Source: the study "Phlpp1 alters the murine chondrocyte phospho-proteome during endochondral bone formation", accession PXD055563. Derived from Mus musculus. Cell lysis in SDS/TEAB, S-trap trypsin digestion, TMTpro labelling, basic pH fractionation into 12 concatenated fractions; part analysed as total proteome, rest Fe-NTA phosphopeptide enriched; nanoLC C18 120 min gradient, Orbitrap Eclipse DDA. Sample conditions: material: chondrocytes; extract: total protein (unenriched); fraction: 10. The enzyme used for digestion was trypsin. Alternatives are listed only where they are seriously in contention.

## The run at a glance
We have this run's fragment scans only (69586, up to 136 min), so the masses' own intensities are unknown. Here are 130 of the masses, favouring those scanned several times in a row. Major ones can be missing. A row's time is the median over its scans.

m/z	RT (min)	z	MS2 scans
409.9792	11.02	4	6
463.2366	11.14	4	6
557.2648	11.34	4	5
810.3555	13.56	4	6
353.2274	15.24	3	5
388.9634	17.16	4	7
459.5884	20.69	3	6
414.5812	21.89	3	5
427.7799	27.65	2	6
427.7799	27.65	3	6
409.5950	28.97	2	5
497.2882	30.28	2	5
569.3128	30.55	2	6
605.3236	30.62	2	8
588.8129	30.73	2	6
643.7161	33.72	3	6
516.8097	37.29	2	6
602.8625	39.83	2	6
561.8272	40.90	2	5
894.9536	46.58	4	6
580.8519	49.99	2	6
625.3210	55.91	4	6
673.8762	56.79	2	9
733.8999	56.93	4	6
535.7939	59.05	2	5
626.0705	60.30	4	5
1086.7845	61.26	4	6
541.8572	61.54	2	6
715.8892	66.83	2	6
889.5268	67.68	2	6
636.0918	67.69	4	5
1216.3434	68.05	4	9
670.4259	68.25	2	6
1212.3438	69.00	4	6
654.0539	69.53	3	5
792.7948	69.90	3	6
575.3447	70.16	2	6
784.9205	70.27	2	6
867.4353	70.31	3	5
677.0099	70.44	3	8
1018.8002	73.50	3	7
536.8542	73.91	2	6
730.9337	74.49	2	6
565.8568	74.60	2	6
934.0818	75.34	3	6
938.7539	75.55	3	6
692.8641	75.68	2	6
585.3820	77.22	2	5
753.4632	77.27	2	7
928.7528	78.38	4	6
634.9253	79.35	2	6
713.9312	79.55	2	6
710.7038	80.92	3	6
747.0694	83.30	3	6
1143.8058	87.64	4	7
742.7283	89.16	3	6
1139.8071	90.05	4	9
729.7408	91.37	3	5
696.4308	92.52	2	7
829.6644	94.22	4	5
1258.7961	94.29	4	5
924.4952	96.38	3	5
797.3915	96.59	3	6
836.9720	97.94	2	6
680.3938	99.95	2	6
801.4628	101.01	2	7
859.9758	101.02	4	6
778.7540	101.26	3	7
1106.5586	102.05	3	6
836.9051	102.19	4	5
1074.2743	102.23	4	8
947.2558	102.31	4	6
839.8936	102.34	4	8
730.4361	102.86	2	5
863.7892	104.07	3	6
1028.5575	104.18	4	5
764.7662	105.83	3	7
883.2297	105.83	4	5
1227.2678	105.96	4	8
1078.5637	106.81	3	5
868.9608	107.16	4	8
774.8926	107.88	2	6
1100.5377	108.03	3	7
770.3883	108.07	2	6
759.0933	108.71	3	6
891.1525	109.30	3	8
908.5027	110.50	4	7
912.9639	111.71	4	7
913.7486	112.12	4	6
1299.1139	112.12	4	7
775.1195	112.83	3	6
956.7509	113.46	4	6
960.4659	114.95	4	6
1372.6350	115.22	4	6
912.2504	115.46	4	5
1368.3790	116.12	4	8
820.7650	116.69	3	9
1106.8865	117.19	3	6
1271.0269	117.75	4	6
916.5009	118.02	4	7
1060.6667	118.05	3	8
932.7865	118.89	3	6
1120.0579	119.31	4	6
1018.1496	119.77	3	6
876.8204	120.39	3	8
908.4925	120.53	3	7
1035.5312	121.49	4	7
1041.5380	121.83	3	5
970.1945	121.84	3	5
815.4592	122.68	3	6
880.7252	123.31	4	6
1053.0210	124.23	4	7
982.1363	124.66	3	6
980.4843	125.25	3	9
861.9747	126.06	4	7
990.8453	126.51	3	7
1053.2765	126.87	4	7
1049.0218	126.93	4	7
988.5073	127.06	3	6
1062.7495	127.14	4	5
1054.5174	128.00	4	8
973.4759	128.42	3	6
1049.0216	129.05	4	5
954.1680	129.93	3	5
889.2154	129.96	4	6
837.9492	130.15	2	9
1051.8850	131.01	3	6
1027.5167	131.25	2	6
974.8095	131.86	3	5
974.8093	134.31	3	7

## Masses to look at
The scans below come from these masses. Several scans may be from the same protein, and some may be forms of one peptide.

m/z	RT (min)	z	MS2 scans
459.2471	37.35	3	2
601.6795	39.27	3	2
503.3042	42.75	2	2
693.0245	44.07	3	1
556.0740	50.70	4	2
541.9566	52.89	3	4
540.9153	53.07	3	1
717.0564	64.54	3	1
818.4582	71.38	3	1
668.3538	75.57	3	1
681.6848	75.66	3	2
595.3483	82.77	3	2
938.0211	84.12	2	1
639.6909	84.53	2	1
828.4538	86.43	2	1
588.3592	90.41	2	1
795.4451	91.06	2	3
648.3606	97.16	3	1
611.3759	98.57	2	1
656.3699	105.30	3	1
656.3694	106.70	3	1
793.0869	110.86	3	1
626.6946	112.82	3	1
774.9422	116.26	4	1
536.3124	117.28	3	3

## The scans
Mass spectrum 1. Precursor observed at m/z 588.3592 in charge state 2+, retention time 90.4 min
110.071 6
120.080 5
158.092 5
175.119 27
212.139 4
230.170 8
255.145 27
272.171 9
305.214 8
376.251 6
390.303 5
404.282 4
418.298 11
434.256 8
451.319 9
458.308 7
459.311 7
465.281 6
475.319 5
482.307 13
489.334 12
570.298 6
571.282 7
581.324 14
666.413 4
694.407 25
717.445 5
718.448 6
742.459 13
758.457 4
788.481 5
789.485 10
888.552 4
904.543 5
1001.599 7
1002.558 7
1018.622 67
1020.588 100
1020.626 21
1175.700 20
ID: (+304.21)-EFIPLPR
Confidence in the match: almost certain, 99%
From: Nucleolar pre-ribosomal-associated protein 1 (Urb1, Q571H0)
Peak annotations: immonium F = 120.080, y1-NH3 = 158.092, y1 = 175.119, y2-NH3 = 255.145, y2 = 272.171, intact tag = 305.214, b1 = 434.256, y4-NH3 = 465.281, y4 = 482.307, b2 = 581.324, a3 = 666.413, b3 = 694.407, y6 = 742.459, b5 = 904.543, b6 = 1001.599, parent = 1175.700

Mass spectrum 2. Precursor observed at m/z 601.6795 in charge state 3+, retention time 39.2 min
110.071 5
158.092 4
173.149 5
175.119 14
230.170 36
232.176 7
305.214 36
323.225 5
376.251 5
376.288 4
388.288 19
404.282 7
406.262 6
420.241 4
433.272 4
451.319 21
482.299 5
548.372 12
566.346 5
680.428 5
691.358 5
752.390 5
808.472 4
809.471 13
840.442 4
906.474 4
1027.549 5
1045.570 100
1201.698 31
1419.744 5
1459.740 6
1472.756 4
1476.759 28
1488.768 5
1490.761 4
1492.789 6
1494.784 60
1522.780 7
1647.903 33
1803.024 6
ID: K(+304.21)YEDEINK(+304.21)R
Confidence in the match: about even, 40%
From: Keratin, type II cytoskeletal 1 (KRT1, P04264, Homo sapiens) (or a close relative), a common contaminant, if the peptide is right
Peak annotations: y1-NH3 = 158.092, y1 = 175.119, intact tag = 305.214, y5++ = 482.299, b4 = 840.442, parent = 1803.024

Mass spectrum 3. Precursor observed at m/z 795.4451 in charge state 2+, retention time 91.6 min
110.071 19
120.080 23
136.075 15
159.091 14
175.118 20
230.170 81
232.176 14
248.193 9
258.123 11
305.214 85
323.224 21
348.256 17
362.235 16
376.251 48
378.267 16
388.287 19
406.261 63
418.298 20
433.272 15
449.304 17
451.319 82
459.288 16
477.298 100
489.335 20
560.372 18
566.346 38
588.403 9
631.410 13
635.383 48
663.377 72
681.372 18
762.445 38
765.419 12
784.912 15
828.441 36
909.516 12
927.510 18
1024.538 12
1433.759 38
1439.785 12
ID: (+304.21)-TAWVFDDK(+304.21)
Confidence in the match: almost certain, 99%
From: Eukaryotic translation initiation factor 2 subunit 1 (Eif2s1, Q6ZWX6)
Peak annotations: immonium F = 120.080, immonium W = 159.091, AW internal = 258.123, intact tag = 305.214, a1 = 378.267, b1 = 406.261, a2 = 449.304, y1 = 451.319, b2-H2O = 459.288, b2 = 477.298, y2 = 566.346, a3 = 635.383, b3 = 663.377, y3 = 681.372, b4 = 762.445, y4 = 828.441, b5 = 909.516, y5 = 927.510, b6 = 1024.538

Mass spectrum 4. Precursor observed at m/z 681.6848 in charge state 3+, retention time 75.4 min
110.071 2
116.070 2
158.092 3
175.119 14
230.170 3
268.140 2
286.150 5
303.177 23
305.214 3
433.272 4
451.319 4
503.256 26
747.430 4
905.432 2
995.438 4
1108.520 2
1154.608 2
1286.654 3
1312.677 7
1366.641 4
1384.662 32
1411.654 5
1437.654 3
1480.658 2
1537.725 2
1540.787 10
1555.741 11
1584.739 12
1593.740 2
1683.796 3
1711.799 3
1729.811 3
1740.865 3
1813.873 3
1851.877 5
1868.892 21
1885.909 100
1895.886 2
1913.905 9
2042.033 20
ID: (+304.21)-QISNLQQSISDAEQR with a sodium ion in place of a proton (+21.982 Da); the site is not settled
Confidence in the match: about even, 40%
From: Keratin, type II cytoskeletal 1 (KRT1, P04264, Homo sapiens) (or a close relative), a common contaminant, if the peptide is right
Peak annotations: y1-NH3 = 158.092, y1 = 175.119, y2-NH3 = 286.150, y2 = 303.177, intact tag = 305.214, b1 = 433.272, y4 = 503.256, b4 = 747.430, y13-NH3 = 1480.658, b11 = 1540.787, y14-NH3 = 1593.740, b13 = 1740.865

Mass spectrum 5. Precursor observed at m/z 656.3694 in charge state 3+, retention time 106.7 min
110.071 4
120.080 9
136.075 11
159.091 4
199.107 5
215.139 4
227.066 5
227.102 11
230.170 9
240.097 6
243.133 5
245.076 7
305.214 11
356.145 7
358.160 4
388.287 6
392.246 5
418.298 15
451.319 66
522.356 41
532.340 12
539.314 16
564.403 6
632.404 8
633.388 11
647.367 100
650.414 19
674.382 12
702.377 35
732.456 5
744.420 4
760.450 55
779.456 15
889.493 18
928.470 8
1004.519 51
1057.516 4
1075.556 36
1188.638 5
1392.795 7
ID: (+304.21)-LNDLEDALQ(+0.98)QAK(+304.21)
Confidence in the match: almost certain, 99%
From: Keratin, type II cytoskeletal 1 (KRT1, P04264, Homo sapiens) (or a close relative), a common contaminant
Peak annotations: LE-CO internal = 215.139, ED-H2O internal = 227.066, LE internal = 243.133, ED internal = 245.076, intact tag = 305.214, DLE internal = 358.160, b1 = 418.298, y1 = 451.319, y2 = 522.356, b2 = 532.340, y3-H2O = 632.404, y3-NH3 = 633.388, b3 = 647.367, y3 = 650.414, a4 = 732.456, b4 = 760.450, y4 = 779.456, b5 = 889.493, b6 = 1004.519, b7 = 1075.556, b8 = 1188.638

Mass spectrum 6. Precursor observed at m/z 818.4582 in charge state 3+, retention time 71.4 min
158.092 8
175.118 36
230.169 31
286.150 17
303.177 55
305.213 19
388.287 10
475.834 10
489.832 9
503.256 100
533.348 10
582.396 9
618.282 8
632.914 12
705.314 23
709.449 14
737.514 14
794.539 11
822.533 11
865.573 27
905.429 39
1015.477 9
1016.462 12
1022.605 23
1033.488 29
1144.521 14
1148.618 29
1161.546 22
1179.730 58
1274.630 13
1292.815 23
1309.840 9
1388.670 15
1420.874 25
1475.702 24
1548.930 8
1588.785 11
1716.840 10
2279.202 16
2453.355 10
ID: (+304.21)-K(+304.21)QISNLQQSISDAEQR
Confidence in the match: almost certain, 99%
From: Keratin, type II cytoskeletal 1 (KRT1, P04264, Homo sapiens) (or a close relative), a common contaminant
Peak annotations: y1-NH3 = 158.092, y1 = 175.118, y2-NH3 = 286.150, y2 = 303.177, intact tag = 305.213, b3++ = 489.832, y4 = 503.256, b4++ = 533.348, y5 = 618.282, y6 = 705.314, b1 = 737.514, b2 = 865.573, y8 = 905.429, y9-H2O = 1015.477, y9-NH3 = 1016.462, y9 = 1033.488, y10-NH3 = 1144.521, y10 = 1161.546, b5 = 1179.730, y11 = 1274.630, b6 = 1292.815, y12 = 1388.670, b7 = 1420.874, y13 = 1475.702, b8 = 1548.930, y14 = 1588.785, y15 = 1716.840, parent = 2453.355

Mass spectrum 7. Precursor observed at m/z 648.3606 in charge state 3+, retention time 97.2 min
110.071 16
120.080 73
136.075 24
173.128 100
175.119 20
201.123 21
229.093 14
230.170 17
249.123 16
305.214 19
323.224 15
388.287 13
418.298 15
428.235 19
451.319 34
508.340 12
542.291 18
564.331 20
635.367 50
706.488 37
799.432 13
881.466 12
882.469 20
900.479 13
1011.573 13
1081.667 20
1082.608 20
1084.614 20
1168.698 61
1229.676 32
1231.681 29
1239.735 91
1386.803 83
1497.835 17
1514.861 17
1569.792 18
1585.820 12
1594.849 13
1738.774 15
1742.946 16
ID: SLNNQFASFIDK(+304.21)VR
Confidence in the match: almost certain, 99%
From: Keratin, type II cytoskeletal 1 (KRT1, P04264, Homo sapiens) (or a close relative), a common contaminant
Peak annotations: immonium F = 120.080, a2 = 173.128, y1 = 175.119, b2 = 201.123, NN internal = 229.093, intact tag = 305.214, y3 = 706.488, y6 = 1081.667, y7 = 1168.698, y8 = 1239.735, y9 = 1386.803, y10-NH3 = 1497.835, y10 = 1514.861, y12 = 1742.946

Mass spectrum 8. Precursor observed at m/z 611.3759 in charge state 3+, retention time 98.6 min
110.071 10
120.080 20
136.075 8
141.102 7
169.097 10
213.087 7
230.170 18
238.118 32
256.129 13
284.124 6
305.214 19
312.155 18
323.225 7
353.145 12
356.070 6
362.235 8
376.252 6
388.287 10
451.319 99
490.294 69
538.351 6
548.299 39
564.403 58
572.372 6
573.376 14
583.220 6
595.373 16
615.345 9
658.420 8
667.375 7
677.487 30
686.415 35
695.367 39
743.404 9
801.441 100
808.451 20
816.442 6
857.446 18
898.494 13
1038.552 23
ID: (+304.21)-GQPVDPASVLLK(+304.21)
Confidence in the match: almost certain, 99%
From: Ataxin-1 (Atxn1, P54254)
Peak annotations: PA-CO internal = 141.102, PA internal = 169.097, DP internal = 213.087, PAS-H2O internal = 238.118, PAS internal = 256.129, DPA internal = 284.124, intact tag = 305.214, PVD internal = 312.155, b1 = 362.235, y1 = 451.319, b2 = 490.294, y2 = 564.403, a4 = 658.420, y3 = 677.487, b4 = 686.415, b5 = 801.441, b6 = 898.494, b8-H2O = 1038.552

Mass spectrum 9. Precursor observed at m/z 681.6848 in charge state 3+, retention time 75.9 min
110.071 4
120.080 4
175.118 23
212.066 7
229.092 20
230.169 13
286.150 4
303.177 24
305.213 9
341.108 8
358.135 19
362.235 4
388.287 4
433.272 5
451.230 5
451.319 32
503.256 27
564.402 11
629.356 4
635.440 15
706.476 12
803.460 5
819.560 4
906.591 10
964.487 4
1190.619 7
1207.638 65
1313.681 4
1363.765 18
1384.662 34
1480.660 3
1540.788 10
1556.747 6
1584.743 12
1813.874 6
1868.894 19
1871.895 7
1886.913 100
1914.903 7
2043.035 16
ID: (+304.21)-QISNLQQSISDAEQR and a sodium ion in place of a proton (+21.982 Da), position not fixed by the fragments
Confidence in the match: about even, 40%
From: Keratin, type II cytoskeletal 1 (KRT1, P04264, Homo sapiens) (or a close relative), a common contaminant, if the peptide is right
Peak annotations: y1 = 175.118, y2-NH3 = 286.150, y2 = 303.177, intact tag = 305.213, b1 = 433.272, y4 = 503.256, y13-NH3 = 1480.660, b11 = 1540.788, parent = 2043.035

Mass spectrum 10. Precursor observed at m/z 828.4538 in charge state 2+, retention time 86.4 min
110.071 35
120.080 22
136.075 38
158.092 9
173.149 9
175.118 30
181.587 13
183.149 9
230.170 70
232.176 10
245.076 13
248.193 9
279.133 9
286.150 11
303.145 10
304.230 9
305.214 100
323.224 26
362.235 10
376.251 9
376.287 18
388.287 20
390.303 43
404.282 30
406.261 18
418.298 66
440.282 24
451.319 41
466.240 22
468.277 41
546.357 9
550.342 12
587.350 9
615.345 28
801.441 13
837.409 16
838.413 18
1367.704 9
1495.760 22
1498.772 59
ID: (+304.21)-VISVDELEYRQ with an M+1 precursor
Confidence in the match: about even, 55%
From: Eukaryotic translation initiation factor 4E transporter (Eif4enif1, Q9EST3), if the peptide is right
Peak annotations: immonium Y = 136.075, y2-NH3 = 286.150, intact tag = 305.214, a1 = 376.287, b1 = 404.282, y3 = 466.240, y6 = 837.409, y6 isotope = 838.413

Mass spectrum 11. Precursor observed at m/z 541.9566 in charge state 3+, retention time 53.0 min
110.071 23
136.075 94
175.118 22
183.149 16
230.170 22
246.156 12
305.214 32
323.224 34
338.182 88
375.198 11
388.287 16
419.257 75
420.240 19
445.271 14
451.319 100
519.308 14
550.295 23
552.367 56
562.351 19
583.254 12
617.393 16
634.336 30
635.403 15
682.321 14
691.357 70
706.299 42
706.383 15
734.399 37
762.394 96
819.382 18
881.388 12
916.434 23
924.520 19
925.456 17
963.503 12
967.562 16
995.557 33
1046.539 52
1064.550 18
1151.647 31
ID: (+304.21)-DVDGAYM(+15.99)TK(+304.21)
Confidence in the match: almost certain, 99%
From: Keratin, type II cytoskeletal 1 (KRT1, P04264, Homo sapiens) (or a close relative), a common contaminant
Peak annotations: immonium Y = 136.075, intact tag = 305.214, b1 = 420.240, y1 = 451.319, b2 = 519.308, y2 = 552.367, b3 = 634.336, y3-CH4SO = 635.403, b4 = 691.357, a5 = 734.399, b5 = 762.394, b6 = 925.456

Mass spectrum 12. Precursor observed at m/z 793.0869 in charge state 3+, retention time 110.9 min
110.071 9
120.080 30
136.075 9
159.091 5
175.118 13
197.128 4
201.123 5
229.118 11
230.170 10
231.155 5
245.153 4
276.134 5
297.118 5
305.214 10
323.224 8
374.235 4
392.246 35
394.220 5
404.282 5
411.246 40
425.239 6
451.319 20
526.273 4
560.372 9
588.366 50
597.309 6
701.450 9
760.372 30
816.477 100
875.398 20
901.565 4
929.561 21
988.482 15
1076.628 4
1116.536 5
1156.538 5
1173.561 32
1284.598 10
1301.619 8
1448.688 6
ID: (+304.21)-SPVLDLFQGQLDYADHVR
Confidence in the match: almost certain, 99%
From: Thioredoxin domain-containing protein 11 (Txndc11, Q8K2W3)
Peak annotations: immonium H = 110.071, immonium F = 120.080, immonium Y = 136.075, y1 = 175.118, PV internal = 197.128, LD-CO internal = 201.123, LD internal = 229.118, FQ internal = 276.134, intact tag = 305.214, b1 = 392.246, y3-NH3 = 394.220, y3 = 411.246, PVLD internal = 425.239, y4 = 526.273, a3 = 560.372, b3 = 588.366, y5 = 597.309, b4 = 701.450, y6 = 760.372, b5 = 816.477, y7 = 875.398, a6 = 901.565, b6 = 929.561, y8 = 988.482, b7 = 1076.628, y9 = 1116.536, y10-NH3 = 1156.538, y10 = 1173.561, y11-NH3 = 1284.598, y11 = 1301.619, y12 = 1448.688

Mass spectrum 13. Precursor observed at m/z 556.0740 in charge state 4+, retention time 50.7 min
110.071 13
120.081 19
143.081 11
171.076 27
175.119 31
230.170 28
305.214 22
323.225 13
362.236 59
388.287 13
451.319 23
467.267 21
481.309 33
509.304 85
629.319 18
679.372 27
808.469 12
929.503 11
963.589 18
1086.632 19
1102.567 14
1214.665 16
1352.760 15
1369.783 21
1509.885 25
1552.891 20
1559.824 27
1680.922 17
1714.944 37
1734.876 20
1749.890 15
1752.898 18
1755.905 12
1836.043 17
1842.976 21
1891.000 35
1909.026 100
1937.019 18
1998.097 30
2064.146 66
ID: (+304.21)-NK(+304.21)YEDEINK(+304.21)R
Confidence in the match: about even, 60%
From: Keratin, type II cytoskeletal 1 (KRT1, P04264, Homo sapiens) (or a close relative), a common contaminant, if the peptide is right
Peak annotations: y1 = 175.119, intact tag = 305.214, y5 = 963.589

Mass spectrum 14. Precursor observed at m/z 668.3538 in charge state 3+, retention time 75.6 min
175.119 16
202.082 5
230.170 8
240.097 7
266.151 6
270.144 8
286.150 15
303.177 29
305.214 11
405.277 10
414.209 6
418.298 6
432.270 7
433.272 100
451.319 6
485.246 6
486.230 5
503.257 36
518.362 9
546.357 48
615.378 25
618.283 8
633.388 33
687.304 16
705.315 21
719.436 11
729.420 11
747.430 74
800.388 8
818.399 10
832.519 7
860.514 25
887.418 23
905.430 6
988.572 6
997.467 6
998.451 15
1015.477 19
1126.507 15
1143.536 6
Relative to scan 6, this peptide measures about 450.31 Da lighter. The peaks in common include scan 6's y1, y2, y4, y5 and y6.
ID: (+304.21)-QISNLQQS(-18.01)ISDAEQR
Confidence in the match: more likely than not, 80%
Next best: (+304.21)-QISNLQQSIS(-18.01)DAEQR, less likely, 10%
From: Keratin, type II cytoskeletal 1 (KRT1, P04264, Homo sapiens) (or a close relative), a common contaminant
Peak annotations (best match): y1 = 175.119, SN internal = 202.082, S(-18.01)IS internal = 270.144, y2-NH3 = 286.150, y2 = 303.177, intact tag = 305.214, a1 = 405.277, y3-H2O = 414.209, b1 = 433.272, y4-H2O = 485.246, y4-NH3 = 486.230, y4 = 503.257, a2 = 518.362, b2 = 546.357, b3-H2O = 615.378, y5 = 618.283, b3 = 633.388, y6-H2O = 687.304, y6 = 705.315, a4 = 719.436, b4-H2O = 729.420, b4 = 747.430, y7-H2O = 800.388, y7 = 818.399, a5 = 832.519, b5 = 860.514, y8 = 887.418, b6 = 988.572, y9-H2O = 997.467, y9-NH3 = 998.451, y9 = 1015.477, y10-NH3 = 1126.507, y10 = 1143.536

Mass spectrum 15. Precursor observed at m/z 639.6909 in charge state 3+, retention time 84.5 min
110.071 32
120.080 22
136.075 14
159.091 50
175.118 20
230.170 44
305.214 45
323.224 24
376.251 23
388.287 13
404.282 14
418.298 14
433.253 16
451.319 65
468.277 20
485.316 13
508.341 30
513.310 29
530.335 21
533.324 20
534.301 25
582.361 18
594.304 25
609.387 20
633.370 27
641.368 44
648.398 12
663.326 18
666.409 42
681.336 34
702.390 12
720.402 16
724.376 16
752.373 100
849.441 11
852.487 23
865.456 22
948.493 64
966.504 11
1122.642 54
ID: (+304.21)-SSDSALTVWGTGK(+304.21)
Confidence in the match: almost certain, 99%
From: GDP-L-fucose synthase (Gfus, P23591)
Peak annotations: immonium W = 159.091, intact tag = 305.214, y1 = 451.319, y2 = 508.341, b3 = 594.304, y3 = 609.387, y4-H2O = 648.398, b4-H2O = 663.326, y4 = 666.409, b4 = 681.336, a5 = 724.376, b5 = 752.373, y5 = 852.487, b6 = 865.456, b7-H2O = 948.493, b7 = 966.504

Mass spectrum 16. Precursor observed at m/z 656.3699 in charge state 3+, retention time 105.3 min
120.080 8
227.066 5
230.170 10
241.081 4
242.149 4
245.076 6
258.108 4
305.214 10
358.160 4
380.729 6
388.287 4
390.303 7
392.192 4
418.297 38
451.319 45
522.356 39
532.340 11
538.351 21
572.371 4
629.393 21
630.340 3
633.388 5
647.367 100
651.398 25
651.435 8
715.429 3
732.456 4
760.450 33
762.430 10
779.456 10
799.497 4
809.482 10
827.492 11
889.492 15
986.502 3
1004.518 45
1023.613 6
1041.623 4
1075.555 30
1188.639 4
The same precursor as scan 5. A modification may sit on another residue here, which would move the fragments between the two sites. Recurring here: scan 5's b4, b5, b6, b7, b8, y1, y2 and y4.
ID: (+304.21)-LNDLEDALQQ(+0.98)AK(+304.21)
Confidence in the match: almost certain, 99%
From: Keratin, type II cytoskeletal 1 (KRT1, P04264, Homo sapiens) (or a close relative), a common contaminant
Peak annotations: ED-H2O internal = 227.066, LQ internal = 242.149, ED internal = 245.076, QQ(+0.98) internal = 258.108, intact tag = 305.214, DLE internal = 358.160, a1 = 390.303, b1 = 418.297, y1 = 451.319, y2 = 522.356, b2 = 532.340, b3-NH3 = 630.340, y3-H2O = 633.388, b3 = 647.367, y3 = 651.398, a4 = 732.456, b4 = 760.450, y4-NH3 = 762.430, y4 = 779.456, b5 = 889.492, b6-H2O = 986.502, b6 = 1004.518, b7 = 1075.555, b8 = 1188.639

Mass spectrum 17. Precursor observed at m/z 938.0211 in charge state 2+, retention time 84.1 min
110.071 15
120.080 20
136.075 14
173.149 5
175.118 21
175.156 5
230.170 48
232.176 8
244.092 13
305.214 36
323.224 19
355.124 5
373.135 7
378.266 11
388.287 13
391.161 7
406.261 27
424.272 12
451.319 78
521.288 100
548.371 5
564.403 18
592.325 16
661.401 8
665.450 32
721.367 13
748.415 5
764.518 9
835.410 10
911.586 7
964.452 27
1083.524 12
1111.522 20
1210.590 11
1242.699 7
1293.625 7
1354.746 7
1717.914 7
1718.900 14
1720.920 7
ID: (+304.21)-TN(+0.98)AENEFVTIK(+304.21)
Confidence in the match: almost certain, 99%
From: Keratin, type II cytoskeletal 1 (KRT1, P04264, Homo sapiens) (or a close relative), a common contaminant
Peak annotations: immonium F = 120.080, EN internal = 244.092, intact tag = 305.214, ENE-H2O internal = 355.124, ENE internal = 373.135, a1 = 378.266, NEF internal = 391.161, b1 = 406.261, y1 = 451.319, b2 = 521.288, y2 = 564.403, b3 = 592.325, y3 = 665.450, b4 = 721.367, y4 = 764.518, b5 = 835.410, y5 = 911.586, b6 = 964.452, a7 = 1083.524, b7 = 1111.522, b8 = 1210.590, b9-H2O = 1293.625, y9 = 1354.746

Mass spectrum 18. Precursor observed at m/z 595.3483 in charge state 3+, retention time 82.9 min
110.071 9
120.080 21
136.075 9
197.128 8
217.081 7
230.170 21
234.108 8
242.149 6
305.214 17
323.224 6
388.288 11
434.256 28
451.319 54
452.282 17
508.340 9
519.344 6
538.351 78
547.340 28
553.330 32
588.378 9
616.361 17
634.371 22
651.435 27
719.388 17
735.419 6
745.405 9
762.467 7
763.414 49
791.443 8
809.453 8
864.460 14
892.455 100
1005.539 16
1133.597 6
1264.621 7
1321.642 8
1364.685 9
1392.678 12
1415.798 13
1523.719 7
ID: (+304.21)-EISEELQISK(+304.21)
Confidence in the match: almost certain, 99%
From: EPM2A-interacting protein 1 (Epm2aip1, Q8VEH5)
Peak annotations: SE internal = 217.081, LQ internal = 242.149, intact tag = 305.214, b1 = 434.256, y1 = 451.319, a2 = 519.344, y2 = 538.351, b2 = 547.340, b3-H2O = 616.361, b3 = 634.371, y3 = 651.435, a4 = 735.419, b4-H2O = 745.405, y4-NH3 = 762.467, b4 = 763.414, a5 = 864.460, b5 = 892.455, b6 = 1005.539, b7 = 1133.597

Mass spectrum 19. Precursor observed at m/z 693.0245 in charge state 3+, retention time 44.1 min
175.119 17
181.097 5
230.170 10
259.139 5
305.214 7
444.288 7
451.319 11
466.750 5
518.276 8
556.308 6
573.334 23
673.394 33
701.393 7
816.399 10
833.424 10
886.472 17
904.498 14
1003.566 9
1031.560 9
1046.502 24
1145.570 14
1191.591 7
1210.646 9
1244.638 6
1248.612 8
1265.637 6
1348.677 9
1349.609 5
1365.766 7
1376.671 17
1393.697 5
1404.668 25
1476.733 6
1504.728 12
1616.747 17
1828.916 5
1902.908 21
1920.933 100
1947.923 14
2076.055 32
ID: (+304.21)-RPDC(+57.02)VVC(+57.02)GQQPTVTR
Confidence in the match: almost certain, 99%
From: Adenylyltransferase and sulfurtransferase MOCS3 (Mocs3, A2BDX3)
Peak annotations: y1 = 175.119, y2-NH3 = 259.139, intact tag = 305.214, b5++ = 466.750, y5-NH3 = 556.308, y5 = 573.334, b3 = 673.394, y6 = 701.393, b4-NH3 = 816.399, b4 = 833.424, y8 = 886.472, a6 = 1003.566, b6 = 1031.560, y9 = 1046.502, y10 = 1145.570, b7 = 1191.591, y11 = 1244.638, b8 = 1248.612, a9 = 1348.677, b9 = 1376.671, y12 = 1404.668, a10 = 1476.733, b10 = 1504.728, y14 = 1616.747

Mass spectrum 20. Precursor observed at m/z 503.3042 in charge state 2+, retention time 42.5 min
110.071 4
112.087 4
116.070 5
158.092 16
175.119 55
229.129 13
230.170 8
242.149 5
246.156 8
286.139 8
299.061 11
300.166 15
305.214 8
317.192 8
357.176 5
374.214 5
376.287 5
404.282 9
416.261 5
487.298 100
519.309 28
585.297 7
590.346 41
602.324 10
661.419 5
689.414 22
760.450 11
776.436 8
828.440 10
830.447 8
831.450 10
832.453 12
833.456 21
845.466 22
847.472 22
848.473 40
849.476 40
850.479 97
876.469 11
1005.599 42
ID: (+304.21)-VDAVAAR
Confidence in the match: almost certain, 99%
From: Charged multivesicular body protein 1B2 (Chmp1b2, Q9CQD4) (or a close relative)
Peak annotations: immonium R-NH3 = 112.087, y1-NH3 = 158.092, y1 = 175.119, y2-NH3 = 229.129, AVA internal = 242.149, y2 = 246.156, DAV internal = 286.139, y3-NH3 = 300.166, intact tag = 305.214, y3 = 317.192, DAVA internal = 357.176, a1 = 376.287, b1 = 404.282, y4 = 416.261, y5 = 487.298, b2 = 519.309, y6-NH3 = 585.297, b3 = 590.346, y6 = 602.324, a4 = 661.419, b4 = 689.414, b5 = 760.450, parent = 1005.599

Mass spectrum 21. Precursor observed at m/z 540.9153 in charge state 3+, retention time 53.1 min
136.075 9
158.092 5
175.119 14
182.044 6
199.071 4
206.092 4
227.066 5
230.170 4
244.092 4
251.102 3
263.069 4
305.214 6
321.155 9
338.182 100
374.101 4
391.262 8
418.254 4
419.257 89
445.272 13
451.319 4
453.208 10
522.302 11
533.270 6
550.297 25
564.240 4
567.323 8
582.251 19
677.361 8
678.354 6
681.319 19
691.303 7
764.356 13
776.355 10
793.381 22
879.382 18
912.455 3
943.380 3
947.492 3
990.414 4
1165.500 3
ID: (+304.21)-NMQDM(+15.99)VEDYR
Confidence in the match: almost certain, 99%
From: Keratin, type II cytoskeletal 1 (KRT1, P04264, Homo sapiens) (or a close relative), a common contaminant
Peak annotations: immonium Y = 136.075, y1-NH3 = 158.092, y1 = 175.119, QD internal = 244.092, DM(+15.99) internal = 263.069, intact tag = 305.214, y2-NH3 = 321.155, y2 = 338.182, a1 = 391.262, b1 = 419.257, y3 = 453.208, a2 = 522.302, b2-NH3 = 533.270, b2 = 550.297, y4-H2O = 564.240, y4 = 582.251, b3 = 678.354, y5 = 681.319, y6-CH4SO = 764.356, b4-NH3 = 776.355, b4 = 793.381, y7-CH4SO = 879.382, y7 = 943.380

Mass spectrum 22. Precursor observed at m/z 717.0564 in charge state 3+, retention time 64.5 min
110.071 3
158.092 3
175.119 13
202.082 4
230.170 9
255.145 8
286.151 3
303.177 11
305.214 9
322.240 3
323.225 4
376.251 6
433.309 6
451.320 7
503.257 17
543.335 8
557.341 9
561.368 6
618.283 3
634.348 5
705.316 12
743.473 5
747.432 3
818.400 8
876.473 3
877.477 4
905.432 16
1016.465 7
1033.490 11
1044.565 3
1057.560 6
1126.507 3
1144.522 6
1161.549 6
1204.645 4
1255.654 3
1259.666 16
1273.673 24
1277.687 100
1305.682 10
Compared with scan 6, the neutral mass is about 304.21 Da lighter. The peaks in common include scan 6's y1, y2, y4, y5, y6, y8, y9 and y10. Shifted by that mass: scan 6's b1 to 433.309, b2 to 561.368.
ID: (+304.21)-KQISNLQQSISDAEQR
Confidence in the match: highly likely, 95%
From: Keratin, type II cytoskeletal 1 (KRT1, P04264, Homo sapiens) (or a close relative), a common contaminant
Peak annotations: y1-NH3 = 158.092, y1 = 175.119, y2-NH3 = 286.151, y2 = 303.177, intact tag = 305.214, b1 = 433.309, y4 = 503.257, b2 = 561.368, y5 = 618.283, y6 = 705.316, b4-H2O = 743.473, y7 = 818.400, y8 = 905.432, y9-NH3 = 1016.465, y9 = 1033.490, y10-NH3 = 1144.522, y10 = 1161.549

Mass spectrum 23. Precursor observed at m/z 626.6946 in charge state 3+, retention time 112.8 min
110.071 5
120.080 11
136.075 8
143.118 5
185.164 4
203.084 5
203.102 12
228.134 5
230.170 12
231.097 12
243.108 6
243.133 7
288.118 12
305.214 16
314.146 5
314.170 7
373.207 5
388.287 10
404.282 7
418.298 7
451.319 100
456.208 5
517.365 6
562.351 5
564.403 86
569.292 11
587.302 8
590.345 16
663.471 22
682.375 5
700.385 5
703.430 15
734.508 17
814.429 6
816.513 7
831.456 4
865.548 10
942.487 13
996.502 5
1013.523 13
ID: TEGLSVLNQAMAVIK(+304.21)
Confidence in the match: almost certain, 99%
From: Eukaryotic translation initiation factor 2 subunit 1 (Eif2s1, Q6ZWX6)
Peak annotations: AM internal = 203.084, a2 = 203.102, LN internal = 228.134, b2 = 231.097, NQ internal = 243.108, b3 = 288.118, intact tag = 305.214, NQA internal = 314.146, y1 = 451.319, y2 = 564.403, b6-H2O = 569.292, b6 = 587.302, y3 = 663.471, b7-H2O = 682.375, b7 = 700.385, y4 = 734.508, b8 = 814.429, y5 = 865.548, b9 = 942.487, b10-NH3 = 996.502, b10 = 1013.523

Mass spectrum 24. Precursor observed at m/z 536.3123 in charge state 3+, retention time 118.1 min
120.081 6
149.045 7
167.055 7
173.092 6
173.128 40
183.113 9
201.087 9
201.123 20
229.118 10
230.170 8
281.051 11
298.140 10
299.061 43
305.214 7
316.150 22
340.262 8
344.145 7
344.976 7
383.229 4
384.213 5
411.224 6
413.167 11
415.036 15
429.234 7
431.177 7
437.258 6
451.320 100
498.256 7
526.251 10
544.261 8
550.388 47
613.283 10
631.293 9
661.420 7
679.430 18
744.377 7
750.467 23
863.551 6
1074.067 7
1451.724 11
ID: SLDLDSIIAEVK(+304.21)
Confidence in the match: almost certain, 99%
From: Keratin, type II cytoskeletal 1 (KRT1, P04264, Homo sapiens) (or a close relative), a common contaminant
Peak annotations: AE-CO internal = 173.092, a2 = 173.128, b2-H2O = 183.113, AE internal = 201.087, b2 = 201.123, LD internal = 229.118, b3-H2O = 298.140, intact tag = 305.214, b3 = 316.150, DLD internal = 344.145, b4-H2O = 411.224, b4 = 429.234, DLDS internal = 431.177, y1 = 451.320, b5-H2O = 526.251, b5 = 544.261, y2 = 550.388, b6-H2O = 613.283, b6 = 631.293, y3-H2O = 661.420, y3 = 679.430, b7 = 744.377, y4 = 750.467, y5 = 863.551

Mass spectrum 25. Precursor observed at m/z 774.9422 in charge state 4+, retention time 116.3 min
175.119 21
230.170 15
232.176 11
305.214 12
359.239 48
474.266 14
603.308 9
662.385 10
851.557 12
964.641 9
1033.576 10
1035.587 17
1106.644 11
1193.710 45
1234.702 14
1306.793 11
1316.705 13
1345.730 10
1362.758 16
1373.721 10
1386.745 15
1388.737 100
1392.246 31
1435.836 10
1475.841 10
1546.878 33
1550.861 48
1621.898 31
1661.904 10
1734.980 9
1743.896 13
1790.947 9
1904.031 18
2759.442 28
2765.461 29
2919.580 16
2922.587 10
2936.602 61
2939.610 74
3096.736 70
ID: (+304.21)-NK(+304.21)LNDLEDALQQAK(+304.21)EDLAR
Confidence in the match: almost certain, 99%
From: Keratin, type II cytoskeletal 1 (KRT1, P04264, Homo sapiens) (or a close relative), a common contaminant
Peak annotations: y1 = 175.119, intact tag = 305.214, y3 = 359.239, y4 = 474.266, y5 = 603.308, b2 = 851.557, b3 = 964.641, y7 = 1106.644, b5 = 1193.710, y8 = 1234.702, b6 = 1306.793, y9-NH3 = 1345.730, y9 = 1362.758, b7 = 1435.836, y10 = 1475.841, y11 = 1546.878, b8 = 1550.861, b9 = 1621.898, y12 = 1661.904, b10 = 1734.980, y13 = 1790.947, y14 = 1904.031, parent = 3096.736

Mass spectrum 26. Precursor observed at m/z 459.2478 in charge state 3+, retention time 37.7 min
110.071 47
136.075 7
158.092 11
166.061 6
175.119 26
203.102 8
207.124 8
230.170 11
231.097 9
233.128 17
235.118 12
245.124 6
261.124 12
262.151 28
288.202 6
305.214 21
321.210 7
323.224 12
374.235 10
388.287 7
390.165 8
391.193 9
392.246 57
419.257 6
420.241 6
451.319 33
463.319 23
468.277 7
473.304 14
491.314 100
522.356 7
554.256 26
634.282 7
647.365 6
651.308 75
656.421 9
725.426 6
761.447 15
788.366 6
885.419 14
ID: (+304.21)-SVPHPYESR
Confidence in the match: almost certain, 99%
From: Ataxin-1 (Atxn1, P54254)
Peak annotations: immonium H = 110.071, immonium Y = 136.075, y1-NH3 = 158.092, y1 = 175.119, PH-CO internal = 207.124, PY-CO internal = 233.128, PH internal = 235.118, y2-NH3 = 245.124, PY internal = 261.124, y2 = 262.151, intact tag = 305.214, PYE internal = 390.165, y3 = 391.193, b1 = 392.246, a2 = 463.319, b2-H2O = 473.304, b2 = 491.314, y4 = 554.256, y5-NH3 = 634.282, y5 = 651.308, b4 = 725.426, y6 = 788.366, y7 = 885.419

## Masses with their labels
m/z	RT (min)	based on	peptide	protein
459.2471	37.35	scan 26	(+304.21)-SVPHPYESR	Atxn1
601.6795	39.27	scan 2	K(+304.21)YEDEINK(+304.21)R (only a guess)	KRT1 of Homo sapiens (or a close relative), a contaminant, if the peptide is right
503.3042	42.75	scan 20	(+304.21)-VDAVAAR	Chmp1b2 (or a close relative)
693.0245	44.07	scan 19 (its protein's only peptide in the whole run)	(+304.21)-RPDC(+57.02)VVC(+57.02)GQQPTVTR	Mocs3 (rests on one peptide)
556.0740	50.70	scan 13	(+304.21)-NK(+304.21)YEDEINK(+304.21)R (uncertain)	KRT1 of Homo sapiens (or a close relative), a contaminant, if the peptide is right
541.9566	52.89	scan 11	(+304.21)-DVDGAYM(+15.99)TK(+304.21)	KRT1 of Homo sapiens (or a close relative), a contaminant
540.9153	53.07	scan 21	(+304.21)-NMQDM(+15.99)VEDYR	KRT1 of Homo sapiens (or a close relative), a contaminant
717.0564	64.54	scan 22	(+304.21)-KQISNLQQSISDAEQR	KRT1 of Homo sapiens (or a close relative), a contaminant
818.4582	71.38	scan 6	(+304.21)-K(+304.21)QISNLQQSISDAEQR	KRT1 of Homo sapiens (or a close relative), a contaminant
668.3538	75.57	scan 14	(+304.21)-QISNLQQS(-18.01)ISDAEQR (site uncertain)	KRT1 of Homo sapiens (or a close relative), a contaminant
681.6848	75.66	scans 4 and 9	(+304.21)-QISNLQQSISDAEQR plus a sodium ion in place of a proton (+21.982 Da), site not determined (only a guess)	KRT1 of Homo sapiens (or a close relative), a contaminant, if the peptide is right
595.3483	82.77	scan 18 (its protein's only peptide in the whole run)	(+304.21)-EISEELQISK(+304.21)	Epm2aip1 (rests on one peptide)
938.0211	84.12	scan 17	(+304.21)-TN(+0.98)AENEFVTIK(+304.21)	KRT1 of Homo sapiens (or a close relative), a contaminant
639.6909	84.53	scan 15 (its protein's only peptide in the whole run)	(+304.21)-SSDSALTVWGTGK(+304.21)	Gfus (rests on one peptide)
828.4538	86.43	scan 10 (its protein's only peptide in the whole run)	(+304.21)-VISVDELEYRQ with an M+1 precursor (uncertain)	Eif4enif1, if the peptide is right (rests on one peptide)
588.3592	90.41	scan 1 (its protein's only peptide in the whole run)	(+304.21)-EFIPLPR	Urb1 (rests on one peptide)
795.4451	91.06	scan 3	(+304.21)-TAWVFDDK(+304.21)	Eif2s1
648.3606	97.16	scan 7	SLNNQFASFIDK(+304.21)VR	KRT1 of Homo sapiens (or a close relative), a contaminant
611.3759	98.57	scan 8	(+304.21)-GQPVDPASVLLK(+304.21)	Atxn1
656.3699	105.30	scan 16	(+304.21)-LNDLEDALQQ(+0.98)AK(+304.21)	KRT1 of Homo sapiens (or a close relative), a contaminant
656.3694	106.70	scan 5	(+304.21)-LNDLEDALQ(+0.98)QAK(+304.21)	KRT1 of Homo sapiens (or a close relative), a contaminant
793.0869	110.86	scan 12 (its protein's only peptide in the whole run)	(+304.21)-SPVLDLFQGQLDYADHVR	Txndc11 (rests on one peptide)
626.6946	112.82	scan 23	TEGLSVLNQAMAVIK(+304.21)	Eif2s1
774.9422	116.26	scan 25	(+304.21)-NK(+304.21)LNDLEDALQQAK(+304.21)EDLAR	KRT1 of Homo sapiens (or a close relative), a contaminant
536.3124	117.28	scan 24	SLDLDSIIAEVK(+304.21)	KRT1 of Homo sapiens (or a close relative), a contaminant

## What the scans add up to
- Scans 3 and 23: 2 peptides of Eukaryotic translation initiation factor 2 subunit 1 (Eif2s1, Q6ZWX6). These scans cover residues 134-141 and 245-259 of its 315 residues.
- Scans 5, 6, 7, 11, 14, 16, 17, 21, 22, 24 and 25: 9 peptides of Keratin, type II cytoskeletal 1 (KRT1, P04264, Homo sapiens), a common contaminant. These scans cover residues 186-199, 258-267, 278-288, 290-298, 344-355, 417-432 and 442-460 of its 644 residues. 1 of the peptides could also come from a close relative. Scans 2, 4, 9 and 13 may belong here too.
- Scans 8 and 26: 2 peptides of Ataxin-1 (Atxn1, P54254). These scans cover residues 327-335 and 674-685 of its 791 residues.